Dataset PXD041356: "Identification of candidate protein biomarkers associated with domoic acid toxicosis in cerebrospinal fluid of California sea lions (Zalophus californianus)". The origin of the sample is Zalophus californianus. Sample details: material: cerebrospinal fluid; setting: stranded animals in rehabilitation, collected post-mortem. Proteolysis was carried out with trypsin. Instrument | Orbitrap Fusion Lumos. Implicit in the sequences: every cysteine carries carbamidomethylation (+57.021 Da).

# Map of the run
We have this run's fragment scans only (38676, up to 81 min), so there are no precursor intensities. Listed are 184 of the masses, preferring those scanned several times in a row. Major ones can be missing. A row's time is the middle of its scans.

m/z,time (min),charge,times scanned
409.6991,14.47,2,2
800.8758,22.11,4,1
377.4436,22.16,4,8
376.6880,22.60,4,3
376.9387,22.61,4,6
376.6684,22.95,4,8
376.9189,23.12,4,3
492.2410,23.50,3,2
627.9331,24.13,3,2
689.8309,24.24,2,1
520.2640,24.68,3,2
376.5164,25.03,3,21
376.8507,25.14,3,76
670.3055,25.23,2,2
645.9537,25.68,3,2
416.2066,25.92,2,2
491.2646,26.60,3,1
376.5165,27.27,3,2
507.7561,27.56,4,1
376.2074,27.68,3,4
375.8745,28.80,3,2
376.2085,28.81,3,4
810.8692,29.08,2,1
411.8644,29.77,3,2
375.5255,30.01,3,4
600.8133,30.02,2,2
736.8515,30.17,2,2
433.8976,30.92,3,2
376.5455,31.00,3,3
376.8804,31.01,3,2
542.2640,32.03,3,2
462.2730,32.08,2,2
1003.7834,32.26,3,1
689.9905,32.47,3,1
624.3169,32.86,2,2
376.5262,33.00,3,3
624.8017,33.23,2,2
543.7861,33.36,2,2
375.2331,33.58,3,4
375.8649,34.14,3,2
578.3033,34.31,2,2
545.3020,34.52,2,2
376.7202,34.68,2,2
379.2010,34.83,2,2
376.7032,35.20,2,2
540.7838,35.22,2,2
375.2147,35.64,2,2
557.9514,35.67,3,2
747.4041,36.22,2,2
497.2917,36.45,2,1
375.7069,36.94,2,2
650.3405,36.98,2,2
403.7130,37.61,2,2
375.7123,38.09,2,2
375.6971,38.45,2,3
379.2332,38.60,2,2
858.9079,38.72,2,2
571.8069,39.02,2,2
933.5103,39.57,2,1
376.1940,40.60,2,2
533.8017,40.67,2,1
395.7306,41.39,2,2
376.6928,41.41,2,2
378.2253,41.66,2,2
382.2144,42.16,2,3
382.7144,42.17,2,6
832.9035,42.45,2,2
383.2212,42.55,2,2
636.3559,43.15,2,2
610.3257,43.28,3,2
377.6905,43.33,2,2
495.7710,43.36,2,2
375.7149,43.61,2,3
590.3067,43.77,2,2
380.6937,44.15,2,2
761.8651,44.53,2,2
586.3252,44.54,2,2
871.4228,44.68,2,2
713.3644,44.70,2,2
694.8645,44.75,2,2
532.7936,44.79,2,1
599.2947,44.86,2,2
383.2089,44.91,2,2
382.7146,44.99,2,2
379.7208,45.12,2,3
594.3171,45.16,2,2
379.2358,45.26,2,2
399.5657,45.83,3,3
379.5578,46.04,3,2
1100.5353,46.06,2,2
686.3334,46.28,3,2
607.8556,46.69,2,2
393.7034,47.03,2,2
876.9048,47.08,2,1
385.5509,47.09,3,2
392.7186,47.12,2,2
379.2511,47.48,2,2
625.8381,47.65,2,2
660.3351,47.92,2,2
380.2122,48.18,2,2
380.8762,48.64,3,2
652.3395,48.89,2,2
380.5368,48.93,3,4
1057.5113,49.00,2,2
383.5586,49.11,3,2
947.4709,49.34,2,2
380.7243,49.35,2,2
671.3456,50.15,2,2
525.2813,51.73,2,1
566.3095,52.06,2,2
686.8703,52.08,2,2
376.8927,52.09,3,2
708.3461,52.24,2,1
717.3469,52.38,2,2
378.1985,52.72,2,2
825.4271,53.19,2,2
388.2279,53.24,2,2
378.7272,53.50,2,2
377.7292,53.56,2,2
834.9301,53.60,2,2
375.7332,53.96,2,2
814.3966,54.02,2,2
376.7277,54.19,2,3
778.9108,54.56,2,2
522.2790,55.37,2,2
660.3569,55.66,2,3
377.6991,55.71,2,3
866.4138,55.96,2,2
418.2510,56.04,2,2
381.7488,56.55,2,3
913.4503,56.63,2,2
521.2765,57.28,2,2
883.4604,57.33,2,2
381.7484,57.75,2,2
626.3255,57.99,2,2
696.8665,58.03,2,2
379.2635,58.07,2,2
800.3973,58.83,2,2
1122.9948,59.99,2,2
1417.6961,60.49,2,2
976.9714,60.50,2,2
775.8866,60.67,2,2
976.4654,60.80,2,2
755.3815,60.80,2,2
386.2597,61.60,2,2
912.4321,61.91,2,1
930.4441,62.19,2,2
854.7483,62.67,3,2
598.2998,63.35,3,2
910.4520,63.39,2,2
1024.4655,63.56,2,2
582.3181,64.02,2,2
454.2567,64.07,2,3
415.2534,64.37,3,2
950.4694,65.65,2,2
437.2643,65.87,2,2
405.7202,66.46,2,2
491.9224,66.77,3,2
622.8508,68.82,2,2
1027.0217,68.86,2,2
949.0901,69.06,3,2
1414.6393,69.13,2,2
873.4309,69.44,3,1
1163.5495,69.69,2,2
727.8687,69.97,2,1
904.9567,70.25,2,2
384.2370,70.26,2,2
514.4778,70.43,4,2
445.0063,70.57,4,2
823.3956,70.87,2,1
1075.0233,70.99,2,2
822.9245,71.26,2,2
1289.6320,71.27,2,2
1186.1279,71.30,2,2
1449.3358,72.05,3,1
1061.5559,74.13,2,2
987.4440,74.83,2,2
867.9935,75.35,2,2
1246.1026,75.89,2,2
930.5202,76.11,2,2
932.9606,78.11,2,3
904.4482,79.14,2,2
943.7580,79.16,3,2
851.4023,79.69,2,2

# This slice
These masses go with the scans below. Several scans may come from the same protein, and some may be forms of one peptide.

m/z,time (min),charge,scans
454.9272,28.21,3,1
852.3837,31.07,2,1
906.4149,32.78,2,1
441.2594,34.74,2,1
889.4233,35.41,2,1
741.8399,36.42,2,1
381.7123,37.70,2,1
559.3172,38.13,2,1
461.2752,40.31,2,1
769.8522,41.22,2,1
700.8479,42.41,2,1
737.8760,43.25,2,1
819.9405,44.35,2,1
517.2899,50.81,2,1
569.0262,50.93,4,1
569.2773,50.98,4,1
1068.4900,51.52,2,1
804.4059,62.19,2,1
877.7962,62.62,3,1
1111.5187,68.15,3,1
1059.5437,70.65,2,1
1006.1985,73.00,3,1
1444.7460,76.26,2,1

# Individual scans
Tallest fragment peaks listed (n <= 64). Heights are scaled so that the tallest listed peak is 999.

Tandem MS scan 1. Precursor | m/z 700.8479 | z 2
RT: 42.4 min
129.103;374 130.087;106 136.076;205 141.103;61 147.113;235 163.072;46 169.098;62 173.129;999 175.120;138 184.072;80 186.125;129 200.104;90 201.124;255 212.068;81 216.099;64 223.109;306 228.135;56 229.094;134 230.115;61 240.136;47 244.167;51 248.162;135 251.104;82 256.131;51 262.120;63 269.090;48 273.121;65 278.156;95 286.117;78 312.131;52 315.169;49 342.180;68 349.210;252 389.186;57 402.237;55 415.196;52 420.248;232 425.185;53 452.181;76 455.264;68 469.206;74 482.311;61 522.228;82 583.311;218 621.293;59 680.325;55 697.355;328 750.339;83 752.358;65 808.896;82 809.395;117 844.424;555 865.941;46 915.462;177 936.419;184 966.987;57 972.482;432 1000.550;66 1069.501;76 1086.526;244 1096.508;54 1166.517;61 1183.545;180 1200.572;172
Ranked matches: {"SLNNGAFNYATTK": "confident"}
What each peak is: a2 173.129, y7 844.424, y9 972.482, y1-H2O 129.103, y6 697.355, b2 201.124, y3 349.210, y10 1086.526, y1 147.113, y4 420.248, y5 583.311, imm. Y 136.076, y11-NH3 1183.545, y8 915.462, y11 1200.572, y2 248.162, int NN 229.094, y1-NH3 130.087, int NNG 286.117, y10-NH3 1069.501, b5-NH3 469.206, int LNN 342.180, int FN 262.120, int LN 228.135, y6-NH3 680.325, y4-H2O 402.237, int FNY 425.185, b3 315.169
Another precursor seems to contribute: YDGKWEVDEMK, 2+, precursor 700.32. Ions: y2 278.156, y4 522.228, y5 621.293, y6 750.339, y7 936.419

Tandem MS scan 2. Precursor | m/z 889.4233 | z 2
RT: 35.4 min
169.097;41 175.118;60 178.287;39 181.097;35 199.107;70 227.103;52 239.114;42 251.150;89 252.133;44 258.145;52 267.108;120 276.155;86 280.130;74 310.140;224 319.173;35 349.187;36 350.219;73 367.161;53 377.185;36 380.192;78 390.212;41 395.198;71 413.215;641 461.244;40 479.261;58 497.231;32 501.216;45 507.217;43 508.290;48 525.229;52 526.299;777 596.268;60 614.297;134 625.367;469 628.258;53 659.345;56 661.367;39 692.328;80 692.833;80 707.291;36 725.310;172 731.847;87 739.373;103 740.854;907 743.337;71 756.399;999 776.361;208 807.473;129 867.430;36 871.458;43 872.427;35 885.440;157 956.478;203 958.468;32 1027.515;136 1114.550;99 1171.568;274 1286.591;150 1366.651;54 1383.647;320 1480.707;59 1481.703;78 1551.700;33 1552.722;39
Ranked matches: {"EPAPPN[+0.9840]GSAAEPPTAAGSR": "confident"}
What each peak is: y8 756.399, y16 2+ 740.854, y15 1383.647, y13 1171.568, int PPN[+0.9840] 310.140, y10 956.478, y9 885.440, y14 1286.591, y11 1027.515, y8-NH3 739.373, y12 1114.550, y16-H2O 2+ 731.847, y15 2+ 13C 692.833, y15 2+ 692.328, y16 13C 1481.703, b3-H2O 280.130, a2 199.107, y1 175.118, y16 1480.707, y7 659.345, int PPN[+0.9840]G 367.161, b2 227.103, int PPN[+0.9840]GSA 525.229, y4 390.212, int PA 169.097, y5 461.244, b4-H2O 377.185, y9-H2O 867.430, y3 319.173

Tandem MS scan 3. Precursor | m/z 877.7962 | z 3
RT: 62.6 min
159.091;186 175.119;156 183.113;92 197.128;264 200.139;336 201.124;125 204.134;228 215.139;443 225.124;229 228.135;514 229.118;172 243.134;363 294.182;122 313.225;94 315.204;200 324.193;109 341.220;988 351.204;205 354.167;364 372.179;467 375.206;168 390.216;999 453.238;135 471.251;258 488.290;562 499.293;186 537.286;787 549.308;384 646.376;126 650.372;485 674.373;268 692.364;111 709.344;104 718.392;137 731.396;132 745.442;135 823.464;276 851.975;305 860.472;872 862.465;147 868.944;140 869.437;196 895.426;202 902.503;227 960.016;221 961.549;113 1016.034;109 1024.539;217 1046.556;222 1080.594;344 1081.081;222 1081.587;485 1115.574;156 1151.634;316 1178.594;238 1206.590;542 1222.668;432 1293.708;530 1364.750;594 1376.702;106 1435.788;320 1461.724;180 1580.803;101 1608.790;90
Ranked matches: {"EIEVLEDTGPLAAAAAGERPAAPSPAK": "confident"}
What each peak is: y15 1364.750, y14 1293.708, y23 2+ 13C 1081.587, b3 372.179, a2 215.139, y13 1222.668, b3-H2O 354.167, b2 243.134, y11 1080.594, y16 1435.788, y12 1151.634, y19 2+ 851.975, y18 2+ 823.464, y15-NH3 2+ 674.373, b4 471.251, b11-H2O 1178.594, b2-H2O 225.124, y20 2+ 902.503, y23 2+ 1081.081, y21 2+ 960.016, y22 2+ 1024.539, y3 315.204, y5 499.293, b23 2+ 1115.574, y16 2+ 718.392, b4-H2O 453.238, y2-NH3 201.124, y22-NH3 2+ 1016.034

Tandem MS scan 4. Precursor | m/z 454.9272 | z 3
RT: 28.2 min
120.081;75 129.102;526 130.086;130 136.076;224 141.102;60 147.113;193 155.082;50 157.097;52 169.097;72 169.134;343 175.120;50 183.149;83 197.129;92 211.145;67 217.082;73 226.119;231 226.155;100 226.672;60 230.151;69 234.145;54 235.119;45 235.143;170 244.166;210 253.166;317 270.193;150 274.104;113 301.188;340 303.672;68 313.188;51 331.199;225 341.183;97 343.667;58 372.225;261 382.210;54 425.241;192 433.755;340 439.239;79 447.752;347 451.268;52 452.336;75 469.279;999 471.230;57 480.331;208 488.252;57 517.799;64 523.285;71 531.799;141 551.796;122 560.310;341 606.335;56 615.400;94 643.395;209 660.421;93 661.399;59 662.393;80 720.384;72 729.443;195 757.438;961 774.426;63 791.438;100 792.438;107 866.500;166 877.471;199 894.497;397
Ranked matches: {"LRPLYNHPAGPK": "confident"}
What each peak is: y5 469.279, b6 757.438, y1-H2O 129.102, b7 894.497, b7 2+ 447.752, b10 2+ 560.310, y3 301.188, b2-NH3 253.166, y4 372.225, int PAG 226.119, imm. Y 136.076, y2 244.166, b5 643.395, b4 480.331, b7-NH3 877.471, a6 729.443, y1 147.113, y5 2+ 235.143, a7 866.500, b2 270.193, b9 2+ 531.799, y1-NH3 130.086, b10-NH3 2+ 551.796, y2-H2O 226.155, a5 615.400, int PL-CO 183.149, b7-NH3 2+ 439.239, a4 452.336, y7 720.384, int PA 169.097, b9-NH3 2+ 523.285, y6 2+ 303.672, int PL 211.145, int PA-CO 141.102, int PLYN 488.252, y6 606.335, b3-H2O 2+ 175.120, int GP 155.082, int HP 235.119

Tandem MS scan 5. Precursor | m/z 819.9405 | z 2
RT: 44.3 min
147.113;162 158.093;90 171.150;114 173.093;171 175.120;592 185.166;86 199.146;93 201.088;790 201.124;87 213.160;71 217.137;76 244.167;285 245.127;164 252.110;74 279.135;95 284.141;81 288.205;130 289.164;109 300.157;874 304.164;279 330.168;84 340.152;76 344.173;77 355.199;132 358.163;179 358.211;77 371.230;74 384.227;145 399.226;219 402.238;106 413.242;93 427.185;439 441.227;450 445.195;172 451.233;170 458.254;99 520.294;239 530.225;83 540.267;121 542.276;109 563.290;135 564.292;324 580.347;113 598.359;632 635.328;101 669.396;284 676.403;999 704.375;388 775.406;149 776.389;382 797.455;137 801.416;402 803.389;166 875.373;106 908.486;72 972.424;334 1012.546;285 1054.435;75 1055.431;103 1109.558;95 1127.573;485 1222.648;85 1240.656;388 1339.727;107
Ranked matches: {"AEVVLDSQQAPVGTPK": "confident"}
What each peak is: b3 300.157, b2 201.088, y6 598.359, y11 1127.573, y12 1240.656, y11 2+ 564.292, y10 1012.546, y2 244.167, y7 669.396, b4 399.226, a2 173.093, y1 147.113, y4-H2O 384.227, y8 797.455, int PVGT 355.199, int VV-CO 171.150, y6-H2O 580.347, y13 1339.727, y4 402.238, y11-H2O 1109.558, int VV 199.146, int VL-CO 185.166, y12-H2O 1222.648, a4 371.230, y9-NH3 908.486, int VL 213.160

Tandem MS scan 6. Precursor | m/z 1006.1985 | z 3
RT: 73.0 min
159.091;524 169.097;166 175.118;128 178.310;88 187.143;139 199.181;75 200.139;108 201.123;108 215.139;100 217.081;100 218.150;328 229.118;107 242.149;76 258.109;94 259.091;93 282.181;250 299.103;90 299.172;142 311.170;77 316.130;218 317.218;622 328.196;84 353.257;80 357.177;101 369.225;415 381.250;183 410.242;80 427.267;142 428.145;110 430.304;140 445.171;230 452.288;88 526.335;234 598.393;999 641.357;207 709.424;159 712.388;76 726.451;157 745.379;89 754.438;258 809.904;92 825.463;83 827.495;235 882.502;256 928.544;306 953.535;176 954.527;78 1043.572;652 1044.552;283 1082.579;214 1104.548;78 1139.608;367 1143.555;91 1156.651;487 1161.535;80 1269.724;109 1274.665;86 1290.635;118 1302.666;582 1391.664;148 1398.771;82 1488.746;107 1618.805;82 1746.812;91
Ranked matches: {"KAQVVDLQAEGYWEELLDTTQPAIVAK selected as M+1": "confident"}
What each peak is: y6 598.393, y10 1043.572, y3 317.218, b12 1302.666, imm. W 159.091, y11 1156.651, b11 1139.608, y2 218.150, y9 928.544, b7 754.438, b8 882.502, int PAI 282.181, y8 827.495, b5 526.335, int WEE 445.171, int WE 316.130, b10 1082.579, b6 641.357, int PAIV 381.250, b9 953.535, int PA 169.097, y7-NH3 709.424, y7 726.451, int AQV 299.172, b4 427.267, y4 430.304, y12 1269.724, b2 200.139, y2-NH3 201.123, int DL 229.118, b13 1488.746, int DLQ 357.177, int DT 217.081, int AEG 258.109, int EE 259.091, b15 1746.812, int PAIVA 452.288, a12 1274.665, b3 328.196, y13 1398.771, b4-NH3 410.242, b3-NH3 311.170, int LQ 242.149

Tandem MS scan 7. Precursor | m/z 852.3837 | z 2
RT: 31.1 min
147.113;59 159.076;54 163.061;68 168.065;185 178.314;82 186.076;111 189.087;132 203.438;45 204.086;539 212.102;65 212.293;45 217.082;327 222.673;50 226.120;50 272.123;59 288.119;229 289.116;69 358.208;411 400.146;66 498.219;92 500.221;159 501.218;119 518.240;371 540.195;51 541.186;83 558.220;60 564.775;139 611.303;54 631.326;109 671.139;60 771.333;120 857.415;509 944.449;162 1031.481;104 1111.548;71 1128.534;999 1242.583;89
Ranked matches: {"SEASSNPSSPEICPNK": "confident"}
What each peak is: y10 1128.534, y7 857.415, y3 358.208, y4 518.240, b2 217.082, b3 288.119, y8 944.449, int PEIC 500.221, y10 2+ 564.775, a2 189.087, y4-NH3 501.218, y5 631.326, y9 1031.481, int PSSPE 498.219, y11 1242.583, int SSN 289.116, int NP 212.102, b6-H2O 558.220, y1 147.113, int PSS 272.123, int AS 159.076, int PSSPEI 611.303

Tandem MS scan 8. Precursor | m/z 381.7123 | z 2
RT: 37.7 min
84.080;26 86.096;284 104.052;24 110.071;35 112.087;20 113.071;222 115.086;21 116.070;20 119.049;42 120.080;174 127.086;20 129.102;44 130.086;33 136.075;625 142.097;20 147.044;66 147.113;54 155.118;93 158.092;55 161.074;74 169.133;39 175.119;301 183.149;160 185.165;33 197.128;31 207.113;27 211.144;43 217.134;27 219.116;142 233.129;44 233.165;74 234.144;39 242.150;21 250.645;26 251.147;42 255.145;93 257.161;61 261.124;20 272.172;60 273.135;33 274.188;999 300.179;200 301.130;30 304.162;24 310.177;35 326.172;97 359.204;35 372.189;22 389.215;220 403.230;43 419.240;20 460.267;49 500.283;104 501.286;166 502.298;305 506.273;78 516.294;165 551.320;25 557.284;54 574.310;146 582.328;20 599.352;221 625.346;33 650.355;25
Ranked matches: {"PNAAVYK": "unlikely"}
What each peak is: imm. Y 136.075, a3 255.145, y1 147.113, y1-H2O 129.102, y2 310.177, y1-NH3 130.086, imm. K-NH3 84.080, y5 551.320

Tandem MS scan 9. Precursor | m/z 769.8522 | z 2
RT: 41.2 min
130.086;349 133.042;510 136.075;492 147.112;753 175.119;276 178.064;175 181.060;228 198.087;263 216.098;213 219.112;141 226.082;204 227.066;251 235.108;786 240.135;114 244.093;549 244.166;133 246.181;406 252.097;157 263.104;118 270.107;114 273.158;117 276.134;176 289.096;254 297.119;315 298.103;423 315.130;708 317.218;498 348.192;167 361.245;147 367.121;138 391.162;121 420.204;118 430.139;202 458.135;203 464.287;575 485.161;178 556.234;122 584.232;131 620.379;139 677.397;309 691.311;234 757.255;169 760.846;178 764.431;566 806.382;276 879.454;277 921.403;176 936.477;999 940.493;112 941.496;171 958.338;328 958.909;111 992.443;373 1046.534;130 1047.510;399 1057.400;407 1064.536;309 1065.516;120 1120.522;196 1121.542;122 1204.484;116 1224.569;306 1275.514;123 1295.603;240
Ranked matches: {"QDACQGDSGGVFAVK": "confident"}
What each peak is: y10 936.477, y1 147.112, b3 315.130, y4 464.287, y8 764.431, b2 244.093, imm. C(cam) 133.042, y3 317.218, b3-NH3 298.103, b11-H2O 1057.400, y2 246.181, y11-NH3 1047.510, y1-NH3 130.086, b10-H2O 958.338, b3-H2O 297.119, y7 677.397, y11 1064.536, y12 1224.569, y9 879.454, int CQ 289.096, b2-NH3 227.066, y13 1295.603, a2 216.098, b2-H2O 226.082, b4-NH3 458.135, prec-H2O 2+ 760.846, b7-H2O 757.255, int FA 219.112, y6 620.379, y11-H2O 1046.534, b13-H2O 1275.514
Another precursor seems to contribute: DFQYNEEEMKADKEEMNR, 3+, precursor 769.33. Ions: y1 175.119, b2 263.104, b3 391.162, y3 420.204, y6 806.382, y7 921.403, y8 992.443

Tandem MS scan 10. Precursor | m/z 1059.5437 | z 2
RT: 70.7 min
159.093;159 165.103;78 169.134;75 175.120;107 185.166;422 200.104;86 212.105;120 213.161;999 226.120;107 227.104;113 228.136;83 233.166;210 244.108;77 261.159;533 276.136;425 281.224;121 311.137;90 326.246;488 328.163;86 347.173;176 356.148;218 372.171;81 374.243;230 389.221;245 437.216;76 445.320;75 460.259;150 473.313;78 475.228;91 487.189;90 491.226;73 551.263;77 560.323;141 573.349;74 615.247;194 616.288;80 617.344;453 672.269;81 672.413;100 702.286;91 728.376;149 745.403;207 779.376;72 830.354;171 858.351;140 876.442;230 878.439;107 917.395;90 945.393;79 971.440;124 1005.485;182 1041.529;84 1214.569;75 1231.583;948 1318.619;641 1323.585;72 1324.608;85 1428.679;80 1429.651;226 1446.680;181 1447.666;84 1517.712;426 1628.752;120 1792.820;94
Ranked matches: {"VLLFQAQSPEEMQGWINK": "confident"}
What each peak is: b2 213.161, y10 1231.583, y11 1318.619, y2 261.159, b3 326.246, y5 617.344, y13 1517.712, int FQ 276.136, a2 185.166, int LFQ 389.221, y3 374.243, y7 876.442, y12-NH3 1429.651, int PEE 356.148, y6 745.403, int PEEMQ 615.247, y8 1005.485, y12 1446.680, int FQA 347.173, imm. W 159.093, int LFQA 460.259, y6-NH3 728.376, y4 560.323, y14-NH3 1628.752, int PE 227.104, b6 672.413, y15 1792.820, int PEEM 487.189, int QAQ 328.163, int QA 200.104, int IN 228.136, int PEEMQG 672.269, int QGW 372.171, y12-H2O 1428.679, y10 2+ 616.288, b4 473.313, int GW 244.108, a4 445.320, y10-NH3 1214.569

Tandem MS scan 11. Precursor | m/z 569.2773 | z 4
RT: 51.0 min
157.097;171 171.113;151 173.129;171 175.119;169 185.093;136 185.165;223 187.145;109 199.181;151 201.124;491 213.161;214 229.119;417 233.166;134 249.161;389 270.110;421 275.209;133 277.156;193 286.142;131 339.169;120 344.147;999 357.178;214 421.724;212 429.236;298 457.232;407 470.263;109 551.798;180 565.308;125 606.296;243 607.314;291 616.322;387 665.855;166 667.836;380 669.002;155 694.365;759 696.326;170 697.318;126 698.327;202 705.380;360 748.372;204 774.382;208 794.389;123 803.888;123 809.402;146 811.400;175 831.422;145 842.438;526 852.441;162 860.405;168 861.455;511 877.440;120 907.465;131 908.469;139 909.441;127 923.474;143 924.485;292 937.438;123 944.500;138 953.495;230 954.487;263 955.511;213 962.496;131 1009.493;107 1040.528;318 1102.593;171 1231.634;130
Ranked matches: {"VEDLPGDCGVEFIHDESVKK selected as M+1": "confident"}
What each peak is: b3 344.147, y12 2+ 694.365, y7 842.438, a2 201.124, int PGD 270.110, b2 229.119, b4 457.232, y10 2+ 616.322, y6 705.380, a4 429.236, y10-H2O 2+ 607.314, y16 3+ 606.296, y7 2+ 421.724, y13 2+ 774.382, y9 2+ 551.798, y9 1102.593, int GV 157.097, y15 2+ 860.405, y11 2+ 665.855, y2 275.209, int GVE 286.142, y10 1231.634

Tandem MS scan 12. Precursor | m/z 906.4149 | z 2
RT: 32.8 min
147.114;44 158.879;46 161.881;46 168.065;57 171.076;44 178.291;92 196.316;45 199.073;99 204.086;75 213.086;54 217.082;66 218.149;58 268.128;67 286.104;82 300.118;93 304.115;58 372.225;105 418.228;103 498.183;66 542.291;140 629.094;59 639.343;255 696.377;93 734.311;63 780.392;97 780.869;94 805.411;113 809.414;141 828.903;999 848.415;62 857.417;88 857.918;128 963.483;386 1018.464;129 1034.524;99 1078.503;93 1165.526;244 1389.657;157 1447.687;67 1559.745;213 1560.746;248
Ranked matches: {"ETSESLSN[+0.9840]GTSSNVEAAK": "likely"}
What each peak is: y10 963.483, y12 1165.526, y8 805.411, y4 418.228, b3-H2O 300.118, y11 1078.503, int SES-H2O 286.104, b7 734.311, y2 218.149, int SES 304.115, b2-H2O 213.086, y1 147.114

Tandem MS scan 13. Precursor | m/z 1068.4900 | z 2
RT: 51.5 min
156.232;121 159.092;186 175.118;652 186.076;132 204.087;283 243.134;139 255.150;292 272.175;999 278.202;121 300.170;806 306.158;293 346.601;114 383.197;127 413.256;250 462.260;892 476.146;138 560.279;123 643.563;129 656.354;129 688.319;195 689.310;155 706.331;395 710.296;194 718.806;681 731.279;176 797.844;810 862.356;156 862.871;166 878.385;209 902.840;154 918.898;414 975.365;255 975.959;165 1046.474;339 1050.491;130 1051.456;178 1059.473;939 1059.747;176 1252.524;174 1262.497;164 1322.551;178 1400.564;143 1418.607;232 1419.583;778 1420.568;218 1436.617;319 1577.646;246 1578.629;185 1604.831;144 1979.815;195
Ranked matches: {"WLLEGTPSSASEGDEDMRR": "confident"}
What each peak is: a2 272.175, prec-H2O 2+ 1059.473, y3 462.260, y15 2+ 797.844, b2 300.170, y13-NH3 1419.583, y13 2+ 718.806, y1 175.118, y17 2+ 918.898, y5 706.331, y13 1436.617, b3 413.256, y15-NH3 1577.646, y13-H2O 1418.607, y7 878.385, y5-H2O 688.319, y13-NH3 2+ 710.296, imm. W 159.092, y12-NH3 1322.551, y11 1252.524, y16 2+ 862.356, y5-NH3 689.310, int LE 243.134

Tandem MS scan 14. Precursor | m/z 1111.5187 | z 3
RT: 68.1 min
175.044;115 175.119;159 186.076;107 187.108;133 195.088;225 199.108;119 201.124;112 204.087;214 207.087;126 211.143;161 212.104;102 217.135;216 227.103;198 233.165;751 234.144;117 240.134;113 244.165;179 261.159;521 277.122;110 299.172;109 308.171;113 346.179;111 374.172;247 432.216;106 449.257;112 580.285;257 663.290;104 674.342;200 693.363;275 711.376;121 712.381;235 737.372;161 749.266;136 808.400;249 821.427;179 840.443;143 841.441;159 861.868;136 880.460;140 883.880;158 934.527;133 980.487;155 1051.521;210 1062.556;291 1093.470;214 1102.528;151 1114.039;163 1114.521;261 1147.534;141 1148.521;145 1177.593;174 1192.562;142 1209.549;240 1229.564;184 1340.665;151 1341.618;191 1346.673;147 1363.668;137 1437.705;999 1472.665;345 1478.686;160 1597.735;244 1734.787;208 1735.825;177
Ranked matches: {"FLEPFEIDDHQQVHCPYDQLQIYANGR": "confident"}
What each peak is: y12 1437.705, a2 233.165, b2 261.159, y9 1062.556, y6 693.363, y5 580.285, int EPF 374.172, y13 1597.735, y14 1734.787, y22-NH3 2+ 1341.618, y7 821.427, b14 1735.825, y10 1177.593, y18 2+ 1114.039, y1 175.119, y11 1340.665, y8 934.527, y3 346.179

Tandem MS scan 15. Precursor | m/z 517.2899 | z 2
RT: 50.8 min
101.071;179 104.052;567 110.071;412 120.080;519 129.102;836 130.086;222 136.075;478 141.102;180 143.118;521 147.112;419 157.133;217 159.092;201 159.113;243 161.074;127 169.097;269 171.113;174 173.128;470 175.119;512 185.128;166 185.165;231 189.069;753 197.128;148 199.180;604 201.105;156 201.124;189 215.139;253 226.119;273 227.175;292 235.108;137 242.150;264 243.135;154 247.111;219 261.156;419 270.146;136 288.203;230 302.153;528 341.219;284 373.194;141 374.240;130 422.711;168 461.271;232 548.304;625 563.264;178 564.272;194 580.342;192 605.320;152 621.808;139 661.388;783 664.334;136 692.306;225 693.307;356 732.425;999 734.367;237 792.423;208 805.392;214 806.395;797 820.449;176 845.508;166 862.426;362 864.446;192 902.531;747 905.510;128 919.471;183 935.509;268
Ranked matches: {"MGLALSSLNK": "confident"}
What each peak is: y7 732.425, y1-H2O 129.102, y6 661.388, b2 189.069, y9 902.531, y5 548.304, imm. M 104.052, b3 302.153, y2 261.156, y1 147.112, int GLA 242.150, y4 461.271, y1-NH3 130.086, y8 845.508, b4 373.194, y3 374.240, a2 161.074

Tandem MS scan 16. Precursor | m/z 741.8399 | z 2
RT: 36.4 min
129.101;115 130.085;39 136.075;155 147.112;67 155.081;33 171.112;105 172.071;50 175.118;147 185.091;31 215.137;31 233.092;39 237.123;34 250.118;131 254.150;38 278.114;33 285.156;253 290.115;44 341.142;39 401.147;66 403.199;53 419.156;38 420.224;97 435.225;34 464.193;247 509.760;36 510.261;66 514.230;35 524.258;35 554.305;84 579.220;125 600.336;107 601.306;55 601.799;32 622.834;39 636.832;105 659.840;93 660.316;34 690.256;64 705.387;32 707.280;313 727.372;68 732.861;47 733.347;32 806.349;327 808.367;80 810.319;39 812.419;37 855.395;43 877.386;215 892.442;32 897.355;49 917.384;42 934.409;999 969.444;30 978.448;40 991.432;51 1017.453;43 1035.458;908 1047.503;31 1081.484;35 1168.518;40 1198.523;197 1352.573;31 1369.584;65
Ranked matches: {"LGNYTGAVQDCER": "confident"}
What each peak is: y8 934.409, y9 1035.458, y6 806.349, y5 707.280, b3 285.156, y3 464.193, y7 877.386, y10 1198.523, imm. Y 136.075, y1 175.118, int NY-CO 250.118, y4 579.220, b2 171.112, y12 1369.584, y5-NH3 690.256, int GN 172.071, y9-H2O 1017.453, y8-NH3 917.384, int NY 278.114, y12-NH3 1352.573

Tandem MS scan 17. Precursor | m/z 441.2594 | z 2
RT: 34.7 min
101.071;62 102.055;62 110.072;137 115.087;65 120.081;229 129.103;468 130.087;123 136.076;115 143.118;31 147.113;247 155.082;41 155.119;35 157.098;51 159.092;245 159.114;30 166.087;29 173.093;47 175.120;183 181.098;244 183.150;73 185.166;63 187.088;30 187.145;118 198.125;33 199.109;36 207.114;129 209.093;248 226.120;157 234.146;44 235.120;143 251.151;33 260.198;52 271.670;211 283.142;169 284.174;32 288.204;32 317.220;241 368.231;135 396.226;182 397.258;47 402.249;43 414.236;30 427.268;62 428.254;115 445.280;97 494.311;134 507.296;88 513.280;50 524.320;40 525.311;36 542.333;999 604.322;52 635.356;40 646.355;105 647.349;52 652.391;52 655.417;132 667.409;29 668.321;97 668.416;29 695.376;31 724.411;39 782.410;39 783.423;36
Ranked matches: {"EPLPQGIK": "confident"}
What each peak is: y5 542.333, y1-H2O 129.103, b2-H2O 209.093, y1 147.113, y3 317.220, y5 2+ 271.670, int LPQG 396.226, int PQG 283.142, y6 655.417, y1-NH3 130.087, y4-NH3 428.254, y4 445.280, a1 102.055, imm. Q 101.071, y4-H2O 427.268, y2 260.198, y5-NH3 525.311, a2 199.109

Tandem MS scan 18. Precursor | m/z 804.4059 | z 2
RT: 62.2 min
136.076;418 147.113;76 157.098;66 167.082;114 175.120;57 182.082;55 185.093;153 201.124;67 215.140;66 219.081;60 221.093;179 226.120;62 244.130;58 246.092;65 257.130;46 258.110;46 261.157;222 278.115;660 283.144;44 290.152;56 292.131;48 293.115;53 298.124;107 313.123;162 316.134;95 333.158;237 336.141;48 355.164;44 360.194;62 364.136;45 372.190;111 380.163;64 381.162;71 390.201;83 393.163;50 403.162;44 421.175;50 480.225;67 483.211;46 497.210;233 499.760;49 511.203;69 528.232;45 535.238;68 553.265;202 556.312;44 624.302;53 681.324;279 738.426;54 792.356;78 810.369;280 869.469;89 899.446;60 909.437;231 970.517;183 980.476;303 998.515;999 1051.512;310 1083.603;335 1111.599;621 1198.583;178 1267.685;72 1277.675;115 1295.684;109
Ranked matches: {"VLSRPNAMELPSMY": "probable"}
What each peak is: b9 998.515, b10 1111.599, imm. Y 136.076, a10 1083.603, y4 497.210, a9 970.517, y2 313.123, b12-H2O 1277.675, b12 1295.684, int PSM-H2O 298.124, int PSM 316.134, b8 869.469, a12 1267.685, y1 182.082, b7 738.426, b9 2+ 499.760, int PNA 283.144

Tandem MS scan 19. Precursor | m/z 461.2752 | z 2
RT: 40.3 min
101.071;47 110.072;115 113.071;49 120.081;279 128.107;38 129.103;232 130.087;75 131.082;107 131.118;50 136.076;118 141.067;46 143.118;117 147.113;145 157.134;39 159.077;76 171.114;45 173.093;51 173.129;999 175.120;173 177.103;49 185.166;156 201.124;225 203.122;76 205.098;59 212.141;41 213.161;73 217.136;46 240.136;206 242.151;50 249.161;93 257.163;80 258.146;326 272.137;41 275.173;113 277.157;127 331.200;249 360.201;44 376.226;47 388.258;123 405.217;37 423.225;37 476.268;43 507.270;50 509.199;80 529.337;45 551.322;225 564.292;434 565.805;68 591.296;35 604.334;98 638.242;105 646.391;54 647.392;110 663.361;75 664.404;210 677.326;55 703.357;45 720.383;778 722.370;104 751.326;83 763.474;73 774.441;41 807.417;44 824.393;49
Ranked matches: {"GTVLYLQK": "confident"}
What each peak is: b3 258.146, y1-H2O 129.103, y4 551.322, y5 664.404, b3-H2O 240.136, y1 147.113, y3 388.258, imm. Y 136.076, y2 275.173, a2 131.082, y2-H2O 257.163, b2 159.077, y1-NH3 130.087, y6 763.474, imm. Q 101.071, int VLY 376.226, b2-H2O 141.067, int YLQ 405.217
Another precursor seems to contribute: SIGVGFANR, 2+, precursor 460.75. Ions: y1 175.120, b2 201.124, y3 360.201, y4 507.270, y5 564.292, y6 663.361, y7 720.383

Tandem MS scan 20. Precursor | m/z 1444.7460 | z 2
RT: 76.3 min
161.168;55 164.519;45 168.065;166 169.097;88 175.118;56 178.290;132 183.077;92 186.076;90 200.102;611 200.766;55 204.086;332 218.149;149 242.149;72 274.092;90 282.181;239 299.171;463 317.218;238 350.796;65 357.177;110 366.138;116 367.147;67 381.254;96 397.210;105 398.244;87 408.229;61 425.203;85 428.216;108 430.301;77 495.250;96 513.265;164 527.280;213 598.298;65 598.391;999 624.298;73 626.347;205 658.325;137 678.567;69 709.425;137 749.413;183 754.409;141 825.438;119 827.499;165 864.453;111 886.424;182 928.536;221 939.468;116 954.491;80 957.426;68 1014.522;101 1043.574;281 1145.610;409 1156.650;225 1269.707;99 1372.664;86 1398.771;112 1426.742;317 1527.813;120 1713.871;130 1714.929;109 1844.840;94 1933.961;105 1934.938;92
Ranked matches: {"AQVVDLQAEGYWEELLDTTQPAIVAK selected as M+1": "confident"}
What each peak is: y6 598.391, b2 200.102, b3 299.171, y10 1043.574, int PAI 282.181, y3 317.218, y11 1156.650, y9 928.536, b6 626.347, y8 827.499, b5 513.265, y2 218.149, b7 754.409, y7-NH3 709.425, y14 1527.813, b8 825.438, y13 1398.771, int DLQ 357.177, int DLQA 428.216, y17 1933.961, b5-H2O 495.250, b2-NH3 183.077, int PA 169.097, b4 398.244, b9 954.491, y4 430.301, int LQ 242.149

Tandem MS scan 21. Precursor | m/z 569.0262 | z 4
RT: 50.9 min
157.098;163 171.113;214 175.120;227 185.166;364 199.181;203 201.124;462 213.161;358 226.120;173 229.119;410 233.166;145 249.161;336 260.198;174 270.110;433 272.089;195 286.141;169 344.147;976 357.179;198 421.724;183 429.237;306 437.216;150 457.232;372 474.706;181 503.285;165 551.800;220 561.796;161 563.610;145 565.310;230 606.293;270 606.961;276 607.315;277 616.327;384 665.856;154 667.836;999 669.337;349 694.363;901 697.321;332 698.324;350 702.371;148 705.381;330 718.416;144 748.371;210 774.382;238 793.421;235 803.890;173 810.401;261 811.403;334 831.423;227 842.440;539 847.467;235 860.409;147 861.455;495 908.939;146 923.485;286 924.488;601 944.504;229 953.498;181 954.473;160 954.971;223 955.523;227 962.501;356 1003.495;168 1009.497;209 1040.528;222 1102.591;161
Ranked matches: {"VEDLPGDCGVEFIHDESVKK": "confident"}
What each peak is: b3 344.147, y12 2+ 694.363, y7 842.440, a2 201.124, int PGD 270.110, b2 229.119, y10 2+ 616.327, b4 457.232, y6 705.381, a4 429.237, y10-H2O 2+ 607.315, y16 3+ 606.293, y13 2+ 774.382, y8 955.523, y9 2+ 551.800, y7 2+ 421.724, int GVE 286.141, y9 1102.591, y11 2+ 665.856, y15 2+ 860.409, y16 2+ 908.939

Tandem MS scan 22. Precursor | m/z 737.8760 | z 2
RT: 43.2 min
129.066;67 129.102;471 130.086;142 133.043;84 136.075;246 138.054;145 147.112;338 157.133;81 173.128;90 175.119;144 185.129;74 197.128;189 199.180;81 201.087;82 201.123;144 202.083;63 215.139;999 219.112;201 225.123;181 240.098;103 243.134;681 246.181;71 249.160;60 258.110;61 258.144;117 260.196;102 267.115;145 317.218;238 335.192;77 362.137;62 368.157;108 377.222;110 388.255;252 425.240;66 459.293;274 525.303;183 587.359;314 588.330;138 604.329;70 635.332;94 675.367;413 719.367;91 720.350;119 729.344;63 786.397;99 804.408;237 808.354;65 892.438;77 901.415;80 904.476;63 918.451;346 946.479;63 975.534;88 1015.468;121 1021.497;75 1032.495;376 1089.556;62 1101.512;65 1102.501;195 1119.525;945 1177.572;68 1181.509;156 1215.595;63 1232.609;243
Ranked matches: {"ELLSNNESEAAGLK": "confident"}
What each peak is: a2 215.139, y11 1119.525, b2 243.134, y1-H2O 129.102, y7 675.367, y10 1032.495, y9 918.451, y1 147.112, y5 459.293, y4 388.255, y12 1232.609, y3 317.218, y8 804.408, y11-NH3 1102.501, b2-H2O 225.123, int LS 201.123, y1-NH3 130.086, y6 588.330, y10-NH3 1015.468, y2 260.196, y8-H2O 786.397, int LS-CO 173.128, int EA 201.087, int AG 129.066, b4-H2O 425.240, y11-H2O 1101.512, int SN 202.083

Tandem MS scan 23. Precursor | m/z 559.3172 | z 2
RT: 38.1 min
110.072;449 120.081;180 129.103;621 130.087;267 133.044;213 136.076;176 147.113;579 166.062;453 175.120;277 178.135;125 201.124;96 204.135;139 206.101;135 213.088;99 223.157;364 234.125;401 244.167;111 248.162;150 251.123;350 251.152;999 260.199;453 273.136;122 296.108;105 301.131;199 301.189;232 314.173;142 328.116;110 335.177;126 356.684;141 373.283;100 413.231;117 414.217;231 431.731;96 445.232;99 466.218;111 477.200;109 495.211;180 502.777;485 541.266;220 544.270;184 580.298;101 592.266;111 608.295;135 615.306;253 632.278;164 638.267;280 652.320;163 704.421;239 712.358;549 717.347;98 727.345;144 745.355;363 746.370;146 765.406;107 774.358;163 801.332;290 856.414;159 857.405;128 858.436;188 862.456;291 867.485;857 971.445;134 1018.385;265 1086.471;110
Ranked matches: {"LHYTTEIIK": "confident"}
What each peak is: b2 251.152, y7 867.485, y1-H2O 129.103, y1 147.113, y8 2+ 502.777, y2 260.199, imm. H 110.072, a2 223.157, b6 745.355, y1-NH3 130.087, y6 704.421, b3 414.217, b7 858.436, int YTTE 495.211, imm. Y 136.076, b6-H2O 727.345, y3 373.283, int TTEI 445.232
Another precursor seems to contribute: VGCYGDMMGK, 2+, precursor 559.23. Ions: y2 204.135, y3 335.177, y4 466.218, y6 638.267, y7 801.332, y9 1018.385

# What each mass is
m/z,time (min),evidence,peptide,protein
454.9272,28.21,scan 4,LRPLYNHPAGPK,MPC2
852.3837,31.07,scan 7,SEASSNPSSPEICPNK,RAP1GAP2
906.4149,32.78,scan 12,ETSESLSN[+0.9840]GTSSNVEAAK (uncertain),"PSD3, if the peptide is right"
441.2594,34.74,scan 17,EPLPQGIK,PALM
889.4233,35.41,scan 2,EPAPPN[+0.9840]GSAAEPPTAAGSR,PALM
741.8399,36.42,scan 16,LGNYTGAVQDCER,SGTA
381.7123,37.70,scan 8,PNAAVYK (only a guess),"PSD3, if the peptide is right"
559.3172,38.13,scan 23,LHYTTEIIK,C1R
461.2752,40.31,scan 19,GTVLYLQK,PSD3
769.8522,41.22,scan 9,QDACQGDSGGVFAVK,C1R
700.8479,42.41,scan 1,SLNNGAFNYATTK,C1R
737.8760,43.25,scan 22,ELLSNNESEAAGLK,PSD3
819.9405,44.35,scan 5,AEVVLDSQQAPVGTPK,PALM
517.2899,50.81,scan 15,MGLALSSLNK,SGTA
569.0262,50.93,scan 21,VEDLPGDCGVEFIHDESVKK,FBXO2
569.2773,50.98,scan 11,VEDLPGDCGVEFIHDESVKK selected as M+1,FBXO2
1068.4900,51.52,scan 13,WLLEGTPSSASEGDEDMRR,PALM
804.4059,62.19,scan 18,VLSRPNAMELPSMY,Prohibitin (A0A6J2D3X1)
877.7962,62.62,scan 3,EIEVLEDTGPLAAAAAGERPAAPSPAK,PALM
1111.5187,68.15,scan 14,FLEPFEIDDHQQVHCPYDQLQIYANGR,C1R
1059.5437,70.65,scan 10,VLLFQAQSPEEMQGWINK,PSD3
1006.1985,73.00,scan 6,KAQVVDLQAEGYWEELLDTTQPAIVAK selected as M+1,FBXO2
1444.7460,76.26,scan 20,AQVVDLQAEGYWEELLDTTQPAIVAK selected as M+1,FBXO2

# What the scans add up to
- Scans 1, 9, 14 and 23: 4 peptides of Complement C1r subcomponent (C1R, A0A6J2D1F9). These scans cover residues 244-270, 308-316, 389-401 and 655-669 of its 713 residues.
- Scans 2, 3, 5, 13 and 17: 5 peptides of Paralemmin-1 (PALM, A0A6J2CF06). These scans cover residues 54-72, 94-120, 124-139, 189-196 and 331-349 of its 379 residues.
- Scans 6, 11, 20 and 21: 3 peptides of F-box only protein 2 (FBXO2, A0A6J2B0E9). These scans cover residues 165-184 and 195-221 of its 313 residues.
- Scans 10, 19 and 22: 3 peptides of PH and SEC7 domain-containing protein 3 isoform X1 (PSD3, A0A6J2DAK4). These scans cover residues 1060-1067, 1114-1131 and 1233-1246 of its 1287 residues. Scans 8 and 12 may belong here too.
- Scans 15 and 16: 2 peptides of Small glutamine-rich tetratricopeptide repeat-containing protein alpha (SGTA, A0A6J2C705). These scans cover residues 138-150 and 165-174 of its 313 residues.